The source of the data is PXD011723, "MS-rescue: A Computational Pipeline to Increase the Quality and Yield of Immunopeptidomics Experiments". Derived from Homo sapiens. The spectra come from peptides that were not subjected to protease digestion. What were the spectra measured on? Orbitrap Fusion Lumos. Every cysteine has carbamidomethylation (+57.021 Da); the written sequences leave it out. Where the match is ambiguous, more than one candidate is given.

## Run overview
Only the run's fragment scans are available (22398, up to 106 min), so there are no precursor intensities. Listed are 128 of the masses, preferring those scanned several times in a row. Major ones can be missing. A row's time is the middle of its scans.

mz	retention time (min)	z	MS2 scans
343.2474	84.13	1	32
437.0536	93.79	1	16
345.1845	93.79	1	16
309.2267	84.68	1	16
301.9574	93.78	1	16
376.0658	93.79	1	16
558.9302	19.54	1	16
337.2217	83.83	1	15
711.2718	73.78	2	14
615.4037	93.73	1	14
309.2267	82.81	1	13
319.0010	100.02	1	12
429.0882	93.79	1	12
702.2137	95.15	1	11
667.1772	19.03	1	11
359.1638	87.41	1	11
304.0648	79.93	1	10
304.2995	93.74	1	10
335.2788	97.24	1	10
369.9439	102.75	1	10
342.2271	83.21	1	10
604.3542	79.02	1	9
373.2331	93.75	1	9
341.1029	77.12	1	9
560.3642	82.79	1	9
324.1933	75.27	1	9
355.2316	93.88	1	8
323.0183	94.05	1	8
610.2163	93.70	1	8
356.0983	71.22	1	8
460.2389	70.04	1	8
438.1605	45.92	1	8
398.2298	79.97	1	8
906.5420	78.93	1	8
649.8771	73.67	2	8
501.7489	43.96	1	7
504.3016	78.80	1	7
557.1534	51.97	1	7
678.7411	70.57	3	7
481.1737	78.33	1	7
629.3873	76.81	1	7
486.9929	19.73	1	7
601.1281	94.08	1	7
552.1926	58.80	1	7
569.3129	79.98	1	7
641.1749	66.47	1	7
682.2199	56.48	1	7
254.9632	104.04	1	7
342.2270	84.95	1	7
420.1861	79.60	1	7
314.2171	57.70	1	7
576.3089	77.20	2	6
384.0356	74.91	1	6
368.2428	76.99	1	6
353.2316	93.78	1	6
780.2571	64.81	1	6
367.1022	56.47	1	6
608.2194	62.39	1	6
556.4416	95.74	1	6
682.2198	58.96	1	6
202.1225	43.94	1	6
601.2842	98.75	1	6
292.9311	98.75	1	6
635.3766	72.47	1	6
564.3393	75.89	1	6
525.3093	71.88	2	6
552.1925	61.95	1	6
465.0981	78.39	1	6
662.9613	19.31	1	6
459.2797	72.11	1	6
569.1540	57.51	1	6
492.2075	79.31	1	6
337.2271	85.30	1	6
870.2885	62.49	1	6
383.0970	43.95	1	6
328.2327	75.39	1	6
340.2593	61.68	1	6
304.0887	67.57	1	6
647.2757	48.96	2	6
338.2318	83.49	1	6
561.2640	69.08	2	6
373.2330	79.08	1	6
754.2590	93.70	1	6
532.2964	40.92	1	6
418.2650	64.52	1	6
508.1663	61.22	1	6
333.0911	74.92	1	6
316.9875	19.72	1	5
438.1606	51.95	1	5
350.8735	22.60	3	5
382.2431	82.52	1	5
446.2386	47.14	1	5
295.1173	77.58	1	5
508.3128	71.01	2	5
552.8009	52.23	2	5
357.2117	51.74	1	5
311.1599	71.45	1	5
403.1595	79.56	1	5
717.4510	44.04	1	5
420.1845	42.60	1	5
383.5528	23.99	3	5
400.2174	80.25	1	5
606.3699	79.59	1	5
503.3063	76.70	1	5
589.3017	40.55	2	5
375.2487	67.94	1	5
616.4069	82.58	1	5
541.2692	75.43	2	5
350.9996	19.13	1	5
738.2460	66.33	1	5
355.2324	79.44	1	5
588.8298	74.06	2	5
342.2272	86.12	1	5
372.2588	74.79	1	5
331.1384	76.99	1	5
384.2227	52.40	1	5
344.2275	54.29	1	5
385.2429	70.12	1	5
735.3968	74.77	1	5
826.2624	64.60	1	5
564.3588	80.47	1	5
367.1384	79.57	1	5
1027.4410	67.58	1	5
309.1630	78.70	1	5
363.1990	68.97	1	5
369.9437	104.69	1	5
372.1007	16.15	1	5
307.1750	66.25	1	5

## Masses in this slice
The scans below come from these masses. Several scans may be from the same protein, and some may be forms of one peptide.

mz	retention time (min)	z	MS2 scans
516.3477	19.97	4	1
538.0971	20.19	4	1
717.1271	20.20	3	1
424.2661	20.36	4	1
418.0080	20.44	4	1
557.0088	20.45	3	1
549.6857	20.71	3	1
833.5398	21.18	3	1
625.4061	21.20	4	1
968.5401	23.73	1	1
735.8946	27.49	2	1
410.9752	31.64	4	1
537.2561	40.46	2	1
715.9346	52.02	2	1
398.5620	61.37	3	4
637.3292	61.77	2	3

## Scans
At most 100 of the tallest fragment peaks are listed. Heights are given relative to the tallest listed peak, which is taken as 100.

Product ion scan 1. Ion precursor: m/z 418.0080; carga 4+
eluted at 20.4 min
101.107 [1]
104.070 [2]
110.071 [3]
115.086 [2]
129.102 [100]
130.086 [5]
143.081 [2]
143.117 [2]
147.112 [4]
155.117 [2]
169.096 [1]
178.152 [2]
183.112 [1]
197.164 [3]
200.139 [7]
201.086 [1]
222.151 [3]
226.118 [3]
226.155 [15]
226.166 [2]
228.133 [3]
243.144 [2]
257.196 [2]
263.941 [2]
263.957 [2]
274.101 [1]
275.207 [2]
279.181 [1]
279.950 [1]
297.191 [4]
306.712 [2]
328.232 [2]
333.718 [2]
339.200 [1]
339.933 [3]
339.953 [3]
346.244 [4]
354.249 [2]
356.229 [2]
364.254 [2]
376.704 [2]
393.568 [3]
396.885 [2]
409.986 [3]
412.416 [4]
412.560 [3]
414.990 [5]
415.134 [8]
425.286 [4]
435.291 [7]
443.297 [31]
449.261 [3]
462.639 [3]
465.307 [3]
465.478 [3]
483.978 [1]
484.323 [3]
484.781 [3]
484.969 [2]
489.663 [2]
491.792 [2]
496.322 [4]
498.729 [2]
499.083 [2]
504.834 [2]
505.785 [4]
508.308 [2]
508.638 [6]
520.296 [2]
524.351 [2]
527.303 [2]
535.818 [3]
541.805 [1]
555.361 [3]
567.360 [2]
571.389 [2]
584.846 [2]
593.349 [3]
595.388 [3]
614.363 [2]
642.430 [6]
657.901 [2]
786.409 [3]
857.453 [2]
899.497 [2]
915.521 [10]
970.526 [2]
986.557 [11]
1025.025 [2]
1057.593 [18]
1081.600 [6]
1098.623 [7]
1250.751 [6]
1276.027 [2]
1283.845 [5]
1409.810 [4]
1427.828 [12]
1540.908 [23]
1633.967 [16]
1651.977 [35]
Peak identities:
101.107,a1
129.102,y1-H2O
130.086,y1-NH3
147.112,y1
200.139,y2-H2O
222.151,y4++
274.101,SGE internal
297.191,AKP internal
306.712,b5++
328.232,a3
333.718,b6-NH3++
339.200,b3-NH3
346.244,y3
354.249,KPK internal
356.229,b3
425.286,y4-H2O
443.297,y4
449.261,y9-H2O++
484.323,b4
484.781,y10-H2O++
505.785,b10-NH3++
508.308,b15+++
520.296,y11-H2O++
571.389,y5
593.349,y12++
595.388,b5-NH3
642.430,y6
915.521,y9
986.557,y10
1057.593,y11
1081.600,b11-NH3
1098.623,b11
1409.810,y14-H2O
1427.828,y14
1540.908,y15
Candidate peptides: {"KLNKKAASGEAKPKAK": 0.99}
Source protein: Histone H1.5 (H1-5, P16401) (or a close relative)

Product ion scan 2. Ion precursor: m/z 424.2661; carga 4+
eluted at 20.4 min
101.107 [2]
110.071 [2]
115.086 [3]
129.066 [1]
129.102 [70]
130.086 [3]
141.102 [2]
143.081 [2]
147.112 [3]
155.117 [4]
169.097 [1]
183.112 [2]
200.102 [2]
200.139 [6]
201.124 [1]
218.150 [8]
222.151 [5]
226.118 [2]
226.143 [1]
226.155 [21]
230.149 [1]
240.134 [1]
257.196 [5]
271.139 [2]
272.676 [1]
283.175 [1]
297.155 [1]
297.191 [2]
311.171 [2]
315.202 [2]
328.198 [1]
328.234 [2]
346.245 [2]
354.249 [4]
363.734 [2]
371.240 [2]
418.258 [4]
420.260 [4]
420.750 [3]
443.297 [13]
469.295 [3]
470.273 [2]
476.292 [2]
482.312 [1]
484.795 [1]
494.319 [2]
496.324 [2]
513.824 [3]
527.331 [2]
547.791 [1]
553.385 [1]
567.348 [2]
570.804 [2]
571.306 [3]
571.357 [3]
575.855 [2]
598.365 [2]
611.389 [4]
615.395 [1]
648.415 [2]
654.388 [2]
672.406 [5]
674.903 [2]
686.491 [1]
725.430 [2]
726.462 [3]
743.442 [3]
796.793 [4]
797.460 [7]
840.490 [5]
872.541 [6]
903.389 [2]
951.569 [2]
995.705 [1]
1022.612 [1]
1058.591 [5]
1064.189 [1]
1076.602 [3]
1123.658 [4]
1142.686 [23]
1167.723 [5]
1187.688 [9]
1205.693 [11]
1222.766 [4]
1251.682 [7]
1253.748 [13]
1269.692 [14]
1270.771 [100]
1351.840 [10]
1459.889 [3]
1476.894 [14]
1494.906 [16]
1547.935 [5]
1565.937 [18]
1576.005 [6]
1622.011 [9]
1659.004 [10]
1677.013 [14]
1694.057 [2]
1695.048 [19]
Peak identities:
101.107,a1
183.112,b2-NH3
200.102,AGA internal
200.139,b2
201.124,y2-NH3
218.150,y2
222.151,y4++
226.118,PAG internal
240.134,b3-NH3
271.139,AGAA internal
272.676,y5++
297.155,PAGA internal
297.191,KPA internal
311.171,b4-NH3
328.198,b4
328.234,y3-H2O
346.245,y3
354.249,KKP internal
363.734,b8++
420.750,y9++
443.297,y4
476.292,y10-NH3++
484.795,y10++
527.331,b6
567.348,b13-NH3++
575.855,b13++
598.365,b7
648.415,y13++
654.388,y7-H2O
672.406,y7
674.903,b15++
725.430,y8-H2O
726.462,b8
743.442,y8
840.490,y9
951.569,y10-NH3
1167.723,y12
1459.889,b16-NH3
1476.894,b16
1494.906,y16
1547.935,y17-H2O
1565.937,y17
Candidate peptides: {"KAGAAKAKKPAGATPKKA": 0.99}
Source protein: Histone H1.5 (H1-5, P16401)

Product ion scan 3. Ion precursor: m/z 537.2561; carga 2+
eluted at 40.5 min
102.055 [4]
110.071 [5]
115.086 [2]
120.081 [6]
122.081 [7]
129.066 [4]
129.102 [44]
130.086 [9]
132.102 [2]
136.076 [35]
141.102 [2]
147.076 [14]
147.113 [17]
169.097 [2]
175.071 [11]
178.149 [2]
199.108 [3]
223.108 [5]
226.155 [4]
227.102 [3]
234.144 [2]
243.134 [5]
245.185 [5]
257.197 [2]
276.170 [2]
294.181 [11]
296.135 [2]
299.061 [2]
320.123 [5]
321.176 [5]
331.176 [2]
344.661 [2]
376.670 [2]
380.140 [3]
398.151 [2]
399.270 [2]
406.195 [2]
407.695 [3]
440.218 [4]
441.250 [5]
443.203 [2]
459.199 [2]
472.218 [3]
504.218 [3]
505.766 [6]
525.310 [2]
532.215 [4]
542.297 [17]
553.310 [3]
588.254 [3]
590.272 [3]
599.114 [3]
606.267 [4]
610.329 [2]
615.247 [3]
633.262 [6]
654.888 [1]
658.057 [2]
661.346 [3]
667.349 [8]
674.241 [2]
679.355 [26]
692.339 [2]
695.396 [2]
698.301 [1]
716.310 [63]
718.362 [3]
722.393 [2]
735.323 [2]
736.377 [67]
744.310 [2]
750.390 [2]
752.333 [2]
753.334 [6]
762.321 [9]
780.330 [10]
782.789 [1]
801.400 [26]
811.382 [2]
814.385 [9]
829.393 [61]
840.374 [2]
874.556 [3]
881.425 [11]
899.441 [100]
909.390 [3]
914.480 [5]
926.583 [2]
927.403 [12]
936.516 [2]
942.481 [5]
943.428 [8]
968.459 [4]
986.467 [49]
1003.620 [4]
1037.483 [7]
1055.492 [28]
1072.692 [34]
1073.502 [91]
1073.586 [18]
Peak identities:
110.071,Imm-H
120.081,Imm-F
129.102,y1-H2O
130.086,y1-NH3
136.076,Imm-Y
147.076,a2
147.113,y1
175.071,b2
276.170,y2-H2O
294.181,y2
296.135,GHT internal
320.123,b3-H2O
331.176,y5-H2O++
441.250,y3
443.203,GHTF internal
459.199,YGHT internal
504.218,a5
532.215,b5
542.297,y4
615.247,b6-H2O
633.262,b6
661.346,y5-H2O
679.355,y5
718.362,y6-H2O
736.377,y6
752.333,a7
762.321,b7-H2O
780.330,b7
881.425,y7-H2O
899.441,y7
909.390,b8-H2O
927.403,b8
968.459,y8-H2O
986.467,y8
1073.502,precursor
Candidate peptides: {"SSYGHTFFK": 0.99}
Source protein: Puratrophin-1 (PLEKHG4, Q58EX7)

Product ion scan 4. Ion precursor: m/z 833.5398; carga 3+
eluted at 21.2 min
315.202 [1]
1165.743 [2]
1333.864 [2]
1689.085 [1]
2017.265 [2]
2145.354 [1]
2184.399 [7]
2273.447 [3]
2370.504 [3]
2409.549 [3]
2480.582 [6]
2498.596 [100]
Peak identities:
315.202,y3
1165.743,b11
1333.864,y13
1689.085,b16
2017.265,y20
2145.354,y21
2184.399,b21
2273.447,y22
2370.504,y23
2409.549,b23
2498.596,precursor
Candidate peptides: {"KPKKATKSPAKPKAVKPKAAKPKA": 0.90}
Source protein: Histone H1.5 (H1-5, P16401)

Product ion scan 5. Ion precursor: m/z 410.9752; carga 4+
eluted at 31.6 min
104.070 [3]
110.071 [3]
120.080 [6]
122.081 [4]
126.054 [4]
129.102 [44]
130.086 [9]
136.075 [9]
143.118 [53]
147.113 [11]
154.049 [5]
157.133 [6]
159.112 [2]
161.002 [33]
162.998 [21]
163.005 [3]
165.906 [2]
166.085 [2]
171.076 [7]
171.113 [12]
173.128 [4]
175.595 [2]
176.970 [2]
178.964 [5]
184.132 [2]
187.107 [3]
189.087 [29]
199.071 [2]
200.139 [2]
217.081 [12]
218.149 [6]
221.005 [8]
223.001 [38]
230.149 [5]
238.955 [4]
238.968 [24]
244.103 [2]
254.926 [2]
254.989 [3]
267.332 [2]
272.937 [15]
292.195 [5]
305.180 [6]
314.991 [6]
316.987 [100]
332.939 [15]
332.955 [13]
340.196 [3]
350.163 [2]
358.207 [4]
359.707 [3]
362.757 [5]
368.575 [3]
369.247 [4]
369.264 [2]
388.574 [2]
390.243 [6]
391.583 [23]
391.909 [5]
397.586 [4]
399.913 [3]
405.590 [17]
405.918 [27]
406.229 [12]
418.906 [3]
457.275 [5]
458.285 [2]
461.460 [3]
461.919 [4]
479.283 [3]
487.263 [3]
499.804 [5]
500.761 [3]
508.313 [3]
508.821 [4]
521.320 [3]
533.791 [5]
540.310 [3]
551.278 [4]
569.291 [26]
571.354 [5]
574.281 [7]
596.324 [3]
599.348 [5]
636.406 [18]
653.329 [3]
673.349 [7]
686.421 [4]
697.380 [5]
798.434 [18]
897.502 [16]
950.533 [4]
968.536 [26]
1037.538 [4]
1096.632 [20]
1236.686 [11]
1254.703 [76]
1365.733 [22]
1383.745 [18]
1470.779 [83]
Peak identities:
129.102,y1-H2O
130.086,y1-NH3
136.075,Imm-Y
143.118,a2
147.113,y1
159.112,VS-CO internal
171.076,TS-H2O internal
171.113,b2
187.107,VS internal
189.087,TS internal
199.071,SE-H2O internal
200.139,y2-H2O
217.081,SE internal
218.149,y2
230.149,a3
305.180,y3
358.207,b11+++
406.229,y4
418.906,y12+++
461.919,y13+++
540.310,y10-NH3++
551.278,y5-H2O
569.291,y5
599.348,y11++
673.349,b7
697.380,y6
798.434,y7
897.502,y8
950.533,y9-H2O
968.536,y9
1096.632,y10
1236.686,y12-H2O
1254.703,y12
1365.733,y13-H2O
1383.745,y13
1470.779,y14
Candidate peptides: {"AVSEGTKAVTKYTSAK": 0.99}
Source protein: Histone H2B type 1-K (H2BC12, O60814) (or a close relative)

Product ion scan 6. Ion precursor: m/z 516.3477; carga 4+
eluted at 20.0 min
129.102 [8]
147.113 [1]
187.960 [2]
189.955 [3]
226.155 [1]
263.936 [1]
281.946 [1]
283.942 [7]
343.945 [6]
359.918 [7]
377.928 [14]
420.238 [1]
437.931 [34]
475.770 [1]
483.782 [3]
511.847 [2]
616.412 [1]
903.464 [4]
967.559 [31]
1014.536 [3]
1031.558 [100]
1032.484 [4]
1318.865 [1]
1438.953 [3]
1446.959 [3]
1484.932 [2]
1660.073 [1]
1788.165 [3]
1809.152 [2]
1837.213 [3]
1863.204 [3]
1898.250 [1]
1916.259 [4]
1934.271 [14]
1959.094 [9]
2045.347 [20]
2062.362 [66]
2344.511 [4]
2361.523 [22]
Peak identities:
129.102,y1-H2O
147.113,y1
226.155,b2
511.847,precursor-H2O++++
616.412,y6
1318.865,b13
1438.953,y14
1446.959,b14
1660.073,b17
1788.165,b18
1837.213,y18
1898.250,b19-H2O
1916.259,b19
1934.271,y19
2062.362,precursor
Candidate peptides: {"KPKAAKPKAAKAKKAAAKKK": 0.90}
Source protein: Histone H1.5 (H1-5, P16401)

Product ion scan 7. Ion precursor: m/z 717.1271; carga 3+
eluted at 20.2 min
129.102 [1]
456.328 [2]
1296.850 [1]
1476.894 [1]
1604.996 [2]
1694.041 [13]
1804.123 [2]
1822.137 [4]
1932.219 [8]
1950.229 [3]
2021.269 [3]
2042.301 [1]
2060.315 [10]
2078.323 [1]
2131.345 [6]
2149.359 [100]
Peak identities:
456.328,b4
1296.850,y13
1694.041,y18
1804.123,b19
1822.137,y19
1932.219,b20
1950.229,y20
2021.269,y21
2042.301,b21-H2O
2060.315,b21
2149.359,precursor
Candidate peptides: {"KAKKPAGATPKKAKKAAGAKKA": 0.85}
Source protein: Histone H1.5 (H1-5, P16401)

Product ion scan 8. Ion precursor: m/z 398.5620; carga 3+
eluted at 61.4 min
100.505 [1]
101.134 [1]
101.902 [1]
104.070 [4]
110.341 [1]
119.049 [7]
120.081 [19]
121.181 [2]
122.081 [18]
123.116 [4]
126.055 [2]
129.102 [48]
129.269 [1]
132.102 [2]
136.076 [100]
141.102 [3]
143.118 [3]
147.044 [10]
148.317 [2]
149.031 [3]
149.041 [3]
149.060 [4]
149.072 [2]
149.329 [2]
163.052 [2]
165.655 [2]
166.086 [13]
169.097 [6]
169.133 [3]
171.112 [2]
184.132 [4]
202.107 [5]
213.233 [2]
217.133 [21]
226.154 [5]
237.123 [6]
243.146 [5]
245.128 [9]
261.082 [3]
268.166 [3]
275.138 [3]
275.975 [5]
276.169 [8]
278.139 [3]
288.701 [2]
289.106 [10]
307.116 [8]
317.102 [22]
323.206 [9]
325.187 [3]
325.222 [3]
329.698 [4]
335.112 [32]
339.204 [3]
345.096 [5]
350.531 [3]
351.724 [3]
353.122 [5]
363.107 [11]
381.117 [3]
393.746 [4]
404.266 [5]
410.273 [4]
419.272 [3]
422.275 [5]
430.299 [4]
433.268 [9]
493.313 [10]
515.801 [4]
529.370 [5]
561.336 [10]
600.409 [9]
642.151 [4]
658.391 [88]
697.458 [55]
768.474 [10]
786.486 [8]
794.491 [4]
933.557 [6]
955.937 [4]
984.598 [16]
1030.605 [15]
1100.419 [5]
Peak identities:
120.081,Imm-F
136.076,Imm-Y
166.086,y1
237.123,y2
323.206,KPP internal
325.222,PKV internal
329.698,y6++
393.746,y7++
422.275,PPKV internal
493.313,PPKVA internal
561.336,y5
658.391,y6
786.486,y7
933.557,y8
1030.605,y9
Candidate peptides: {"YPFKPPKVAF": 0.99}
Source protein: Ubiquitin-conjugating enzyme E2 D2 (UBE2D2, P62837) (or a close relative)

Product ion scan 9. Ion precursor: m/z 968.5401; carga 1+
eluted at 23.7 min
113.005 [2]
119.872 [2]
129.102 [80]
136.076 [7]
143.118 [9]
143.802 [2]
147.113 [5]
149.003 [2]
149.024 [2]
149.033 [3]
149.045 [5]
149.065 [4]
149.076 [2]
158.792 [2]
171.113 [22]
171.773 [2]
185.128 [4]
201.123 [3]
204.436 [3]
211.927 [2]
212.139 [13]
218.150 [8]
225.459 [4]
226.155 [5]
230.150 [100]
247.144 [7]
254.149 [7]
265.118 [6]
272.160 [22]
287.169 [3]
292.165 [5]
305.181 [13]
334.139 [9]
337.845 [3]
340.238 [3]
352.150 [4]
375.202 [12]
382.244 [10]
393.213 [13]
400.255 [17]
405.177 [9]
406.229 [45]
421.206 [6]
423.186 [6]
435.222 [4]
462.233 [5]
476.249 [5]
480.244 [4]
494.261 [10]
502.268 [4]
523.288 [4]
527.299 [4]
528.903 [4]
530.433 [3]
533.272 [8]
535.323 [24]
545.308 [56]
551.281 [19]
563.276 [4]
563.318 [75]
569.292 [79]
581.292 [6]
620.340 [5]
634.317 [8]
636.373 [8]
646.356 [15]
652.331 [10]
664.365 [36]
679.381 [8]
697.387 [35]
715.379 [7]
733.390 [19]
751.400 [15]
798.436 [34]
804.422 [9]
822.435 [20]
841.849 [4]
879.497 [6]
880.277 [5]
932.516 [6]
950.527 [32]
Against scan 5, the neutral mass is about 672.34 Da lighter. Recurring here: scan 5's b2, y1, y2, y3, y4, y5, y6 and y7.
Peak identities:
129.102,y1-H2O
136.076,Imm-Y
143.118,a2
147.113,y1
171.113,b2
201.123,VT internal
212.139,TK-H2O internal
218.150,y2
230.150,TK internal
265.118,YT internal
272.160,b3
287.169,y3-H2O
292.165,KY internal
305.181,y3
334.139,YTS-H2O internal
352.150,YTS internal
375.202,TKY-H2O internal
382.244,b4-H2O
393.213,TKY internal
400.255,b4
406.229,y4
423.186,YTSA internal
480.244,KYTS internal
494.261,TKYT internal
535.323,a5
545.308,b5-H2O
551.281,y5-H2O
563.318,b5
569.292,y5
636.373,a6
646.356,b6-H2O
664.365,b6
679.381,y6-H2O
697.387,y6
733.390,b7-H2O
751.400,b7
798.436,y7
804.422,b8-H2O
822.435,b8
879.497,y8-H2O
950.527,precursor-H2O
Candidate peptides: {"AVTKYTSAK": 0.99}
Source protein: Histone H2B type 1-K (H2BC12, O60814) (or a close relative)

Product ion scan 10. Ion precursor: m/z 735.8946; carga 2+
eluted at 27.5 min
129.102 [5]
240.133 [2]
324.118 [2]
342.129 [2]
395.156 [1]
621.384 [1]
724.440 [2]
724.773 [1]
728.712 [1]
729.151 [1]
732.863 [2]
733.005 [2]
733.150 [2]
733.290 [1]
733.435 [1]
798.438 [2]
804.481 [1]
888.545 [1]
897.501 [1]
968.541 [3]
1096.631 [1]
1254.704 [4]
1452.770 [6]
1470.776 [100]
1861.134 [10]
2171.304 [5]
Relative to scan 5, this peptide measures about 170.10 Da lighter. Recurring here: scan 5's y7, y8, y9, y10 and y12.
Peak identities:
129.102,y1-H2O
798.438,y7
897.501,y8
968.541,y9
1096.631,y10
1254.704,y12
1470.776,precursor
Candidate peptides: {"SEGTKAVTKYTSAK": 0.90}
Source protein: Histone H2B type 1-K (H2BC12, O60814) (or a close relative)

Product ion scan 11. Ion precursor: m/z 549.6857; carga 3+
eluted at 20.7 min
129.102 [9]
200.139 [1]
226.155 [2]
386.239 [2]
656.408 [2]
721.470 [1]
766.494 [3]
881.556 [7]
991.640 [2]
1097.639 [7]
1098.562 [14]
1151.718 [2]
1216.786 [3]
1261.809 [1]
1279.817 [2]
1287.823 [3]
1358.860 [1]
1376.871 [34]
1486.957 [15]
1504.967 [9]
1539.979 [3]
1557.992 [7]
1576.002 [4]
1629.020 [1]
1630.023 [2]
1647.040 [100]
Peak identities:
386.239,y4
656.408,y7
766.494,b8
881.556,y9
991.640,b10
1151.718,y12
1261.809,b13
1279.817,y13
1358.860,b14
1376.871,y14
1486.957,b15
1504.967,y15
1539.979,b16-H2O
1557.992,b16
1576.002,y16
1647.040,precursor
Candidate peptides: {"AAKPKAAKPKAAKPKAA": 0.99}
Source protein: Histone H1.5 (H1-5, P16401)

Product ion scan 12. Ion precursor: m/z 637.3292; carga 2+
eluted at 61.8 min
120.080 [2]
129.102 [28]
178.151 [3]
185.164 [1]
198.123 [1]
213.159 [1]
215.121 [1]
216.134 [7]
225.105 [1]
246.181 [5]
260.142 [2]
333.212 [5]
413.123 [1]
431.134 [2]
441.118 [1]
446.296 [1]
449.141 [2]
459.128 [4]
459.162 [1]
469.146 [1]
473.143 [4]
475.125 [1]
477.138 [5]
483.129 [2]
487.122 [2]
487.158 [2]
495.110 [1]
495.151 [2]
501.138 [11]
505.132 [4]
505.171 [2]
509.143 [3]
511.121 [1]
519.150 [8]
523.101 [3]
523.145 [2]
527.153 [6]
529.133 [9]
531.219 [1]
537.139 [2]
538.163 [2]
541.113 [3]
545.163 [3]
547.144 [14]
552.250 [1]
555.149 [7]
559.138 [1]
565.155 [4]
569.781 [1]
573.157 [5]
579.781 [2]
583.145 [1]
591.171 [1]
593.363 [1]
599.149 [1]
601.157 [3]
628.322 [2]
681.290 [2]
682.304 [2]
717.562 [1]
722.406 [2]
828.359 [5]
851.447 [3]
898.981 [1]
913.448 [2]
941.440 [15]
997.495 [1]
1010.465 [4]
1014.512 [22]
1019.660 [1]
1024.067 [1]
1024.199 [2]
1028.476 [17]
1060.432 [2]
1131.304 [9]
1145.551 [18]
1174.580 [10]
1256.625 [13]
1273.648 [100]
Peak identities:
120.080,Imm-F
246.181,y2
260.142,b2
333.212,y3
446.296,y4
552.250,b4
569.781,b9-H2O++
593.363,y5
628.322,precursor-H2O++
681.290,b5
722.406,y6
828.359,b6
851.447,y7
913.448,a7
941.440,b7
1010.465,b8-H2O
1014.512,y8
1028.476,b8
1145.551,y9
1273.648,precursor
Candidate peptides: {"KMYEEFLSKV": 0.99}
Source protein: cAMP-dependent protein kinase type I-beta regulatory subunit (PRKAR1B, P31321) (or a close relative)

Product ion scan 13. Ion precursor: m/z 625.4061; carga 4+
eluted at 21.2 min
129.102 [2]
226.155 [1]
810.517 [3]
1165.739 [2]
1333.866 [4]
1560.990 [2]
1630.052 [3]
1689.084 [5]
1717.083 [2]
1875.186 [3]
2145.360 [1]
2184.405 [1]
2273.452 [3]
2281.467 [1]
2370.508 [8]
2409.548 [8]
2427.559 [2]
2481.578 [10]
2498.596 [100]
The same neutral mass as scan 4, at another charge and at about the same time. Recurring here: that scan's b11, b16, b21, b23, y13, y21, y22 and y23.
Peak identities:
226.155,b2
810.517,y8
1165.739,b11
1333.866,y13
1560.990,b15
1630.052,y16
1689.084,b16
1717.083,y17
2145.360,y21
2184.405,b21
2273.452,y22
2281.467,b22
2370.508,y23
2409.548,b23
2498.596,precursor
Candidate peptides: {"KPKKATKSPAKPKAVKPKAAKPKA": 0.90}
Source protein: Histone H1.5 (H1-5, P16401)

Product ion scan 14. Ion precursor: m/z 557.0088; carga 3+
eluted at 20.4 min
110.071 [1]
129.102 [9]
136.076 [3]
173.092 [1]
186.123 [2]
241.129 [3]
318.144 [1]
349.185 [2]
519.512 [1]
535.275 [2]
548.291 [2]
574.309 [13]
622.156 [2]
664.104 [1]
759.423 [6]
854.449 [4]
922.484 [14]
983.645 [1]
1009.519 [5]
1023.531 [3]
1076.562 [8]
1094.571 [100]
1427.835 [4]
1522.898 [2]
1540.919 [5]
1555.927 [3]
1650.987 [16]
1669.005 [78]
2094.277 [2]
Peak identities:
129.102,y1-H2O
1427.835,y14
1522.898,b15
1540.919,y15
1669.005,precursor
Candidate peptides: {"KLNKKAASGEAKPKAK": 0.60}
Source protein: Histone H1.5 (H1-5, P16401) (or a close relative), if the peptide is right

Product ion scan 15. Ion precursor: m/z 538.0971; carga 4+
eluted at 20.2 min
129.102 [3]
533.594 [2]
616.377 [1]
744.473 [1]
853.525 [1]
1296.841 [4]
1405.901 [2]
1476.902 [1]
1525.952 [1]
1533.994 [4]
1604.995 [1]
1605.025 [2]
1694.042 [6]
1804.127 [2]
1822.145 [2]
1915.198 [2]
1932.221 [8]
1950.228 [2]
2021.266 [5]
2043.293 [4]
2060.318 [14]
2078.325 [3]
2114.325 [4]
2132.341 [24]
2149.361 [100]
The same neutral mass as scan 7, at another charge and at about the same time. The peaks in common include scan 7's b19, b20, b21, y13, y18, y19, y20 and y21.
Peak identities:
533.594,precursor-H2O++++
616.377,y7
744.473,y8
853.525,b9
1296.841,y13
1405.901,b14
1525.952,y16
1533.994,b15
1605.025,b16
1694.042,y18
1804.127,b19
1822.145,y19
1915.198,b20-NH3
1932.221,b20
1950.228,y20
2021.266,y21
2043.293,b21-NH3
2060.318,b21
2149.361,precursor
Candidate peptides: {"KAKKPAGATPKKAKKAAGAKKA": 0.99}
Source protein: Histone H1.5 (H1-5, P16401)

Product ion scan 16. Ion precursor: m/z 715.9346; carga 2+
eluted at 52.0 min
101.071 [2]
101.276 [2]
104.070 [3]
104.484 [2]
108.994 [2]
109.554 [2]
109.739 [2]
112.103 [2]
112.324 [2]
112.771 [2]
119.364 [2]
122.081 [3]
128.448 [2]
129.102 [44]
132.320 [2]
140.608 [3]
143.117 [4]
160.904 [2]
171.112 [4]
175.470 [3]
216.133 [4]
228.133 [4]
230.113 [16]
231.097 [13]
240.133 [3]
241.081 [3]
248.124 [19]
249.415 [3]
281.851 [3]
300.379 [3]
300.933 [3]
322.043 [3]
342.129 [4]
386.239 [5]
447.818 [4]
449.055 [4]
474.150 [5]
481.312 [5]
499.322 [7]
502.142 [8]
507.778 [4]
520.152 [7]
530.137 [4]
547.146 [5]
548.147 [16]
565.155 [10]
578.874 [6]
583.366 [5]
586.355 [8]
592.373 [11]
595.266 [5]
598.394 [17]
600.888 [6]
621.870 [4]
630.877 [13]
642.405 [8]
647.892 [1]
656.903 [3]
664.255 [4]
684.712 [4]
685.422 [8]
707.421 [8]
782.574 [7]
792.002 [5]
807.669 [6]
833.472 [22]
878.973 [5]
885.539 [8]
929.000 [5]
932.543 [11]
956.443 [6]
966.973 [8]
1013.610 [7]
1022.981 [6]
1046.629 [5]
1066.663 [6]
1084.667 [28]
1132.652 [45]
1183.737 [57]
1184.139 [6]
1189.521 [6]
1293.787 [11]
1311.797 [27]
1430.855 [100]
Peak identities:
101.071,Imm-Q
143.117,a2
171.112,b2
216.133,KS internal
228.133,VQ internal
230.113,y2-H2O
231.097,y2-NH3
248.124,y2
386.239,b4
481.312,b5-H2O
499.322,b5
583.366,b12-H2O++
592.373,b12++
598.394,b6
621.870,y12-H2O++
630.877,y12++
647.892,b13-NH3++
685.422,b7
707.421,precursor-NH3++
833.472,y8
932.543,y9
1066.663,b11-H2O
1084.667,b11
1132.652,y11
1183.737,b12
1293.787,b13-H2O
1311.797,b13
1430.855,precursor
Candidate peptides: {"GLKSLVSKGTLVQT": 0.50, "GIKSLVSKGTLVQT": 0.50}
Source protein: Histone H1.5 (H1-5, P16401) (or a close relative)

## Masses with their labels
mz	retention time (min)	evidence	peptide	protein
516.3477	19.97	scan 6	KPKAAKPKAAKAKKAAAKKK	H1-5
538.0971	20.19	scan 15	KAKKPAGATPKKAKKAAGAKKA	H1-5
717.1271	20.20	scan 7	KAKKPAGATPKKAKKAAGAKKA	H1-5
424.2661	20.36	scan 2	KAGAAKAKKPAGATPKKA	H1-5
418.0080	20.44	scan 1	KLNKKAASGEAKPKAK	H1-5 (or a close relative)
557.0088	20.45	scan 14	KLNKKAASGEAKPKAK (uncertain)	H1-5 (or a close relative), if the peptide is right
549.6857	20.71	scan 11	AAKPKAAKPKAAKPKAA	H1-5
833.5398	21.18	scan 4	KPKKATKSPAKPKAVKPKAAKPKA	H1-5
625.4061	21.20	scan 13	KPKKATKSPAKPKAVKPKAAKPKA	H1-5
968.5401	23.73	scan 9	AVTKYTSAK	H2BC12 (or a close relative)
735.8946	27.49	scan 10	SEGTKAVTKYTSAK	H2BC12 (or a close relative)
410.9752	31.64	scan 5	AVSEGTKAVTKYTSAK	H2BC12 (or a close relative)
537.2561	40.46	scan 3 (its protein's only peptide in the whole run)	SSYGHTFFK	PLEKHG4 (rests on one peptide)
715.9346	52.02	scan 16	GLKSLVSKGTLVQT (I or L uncertain)	H1-5 (or a close relative)
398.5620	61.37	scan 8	YPFKPPKVAF	UBE2D2 (or a close relative)
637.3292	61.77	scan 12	KMYEEFLSKV	PRKAR1B (or a close relative)

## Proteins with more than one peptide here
- Scans 1, 2, 4, 6, 7, 11, 13, 15 and 16: 7 peptides of Histone H1.5 (H1-5, P16401). These scans cover residues 86-99, 109-151 and 182-226 of its 226 residues. 2 of the peptides could also come from a close relative. Scan 14 may belong here too.
- Scans 5, 9 and 10: 3 peptides of Histone H2B type 1-K (H2BC12, O60814). These scans cover residues 111-126 of its 126 residues. Each could also come from a close relative.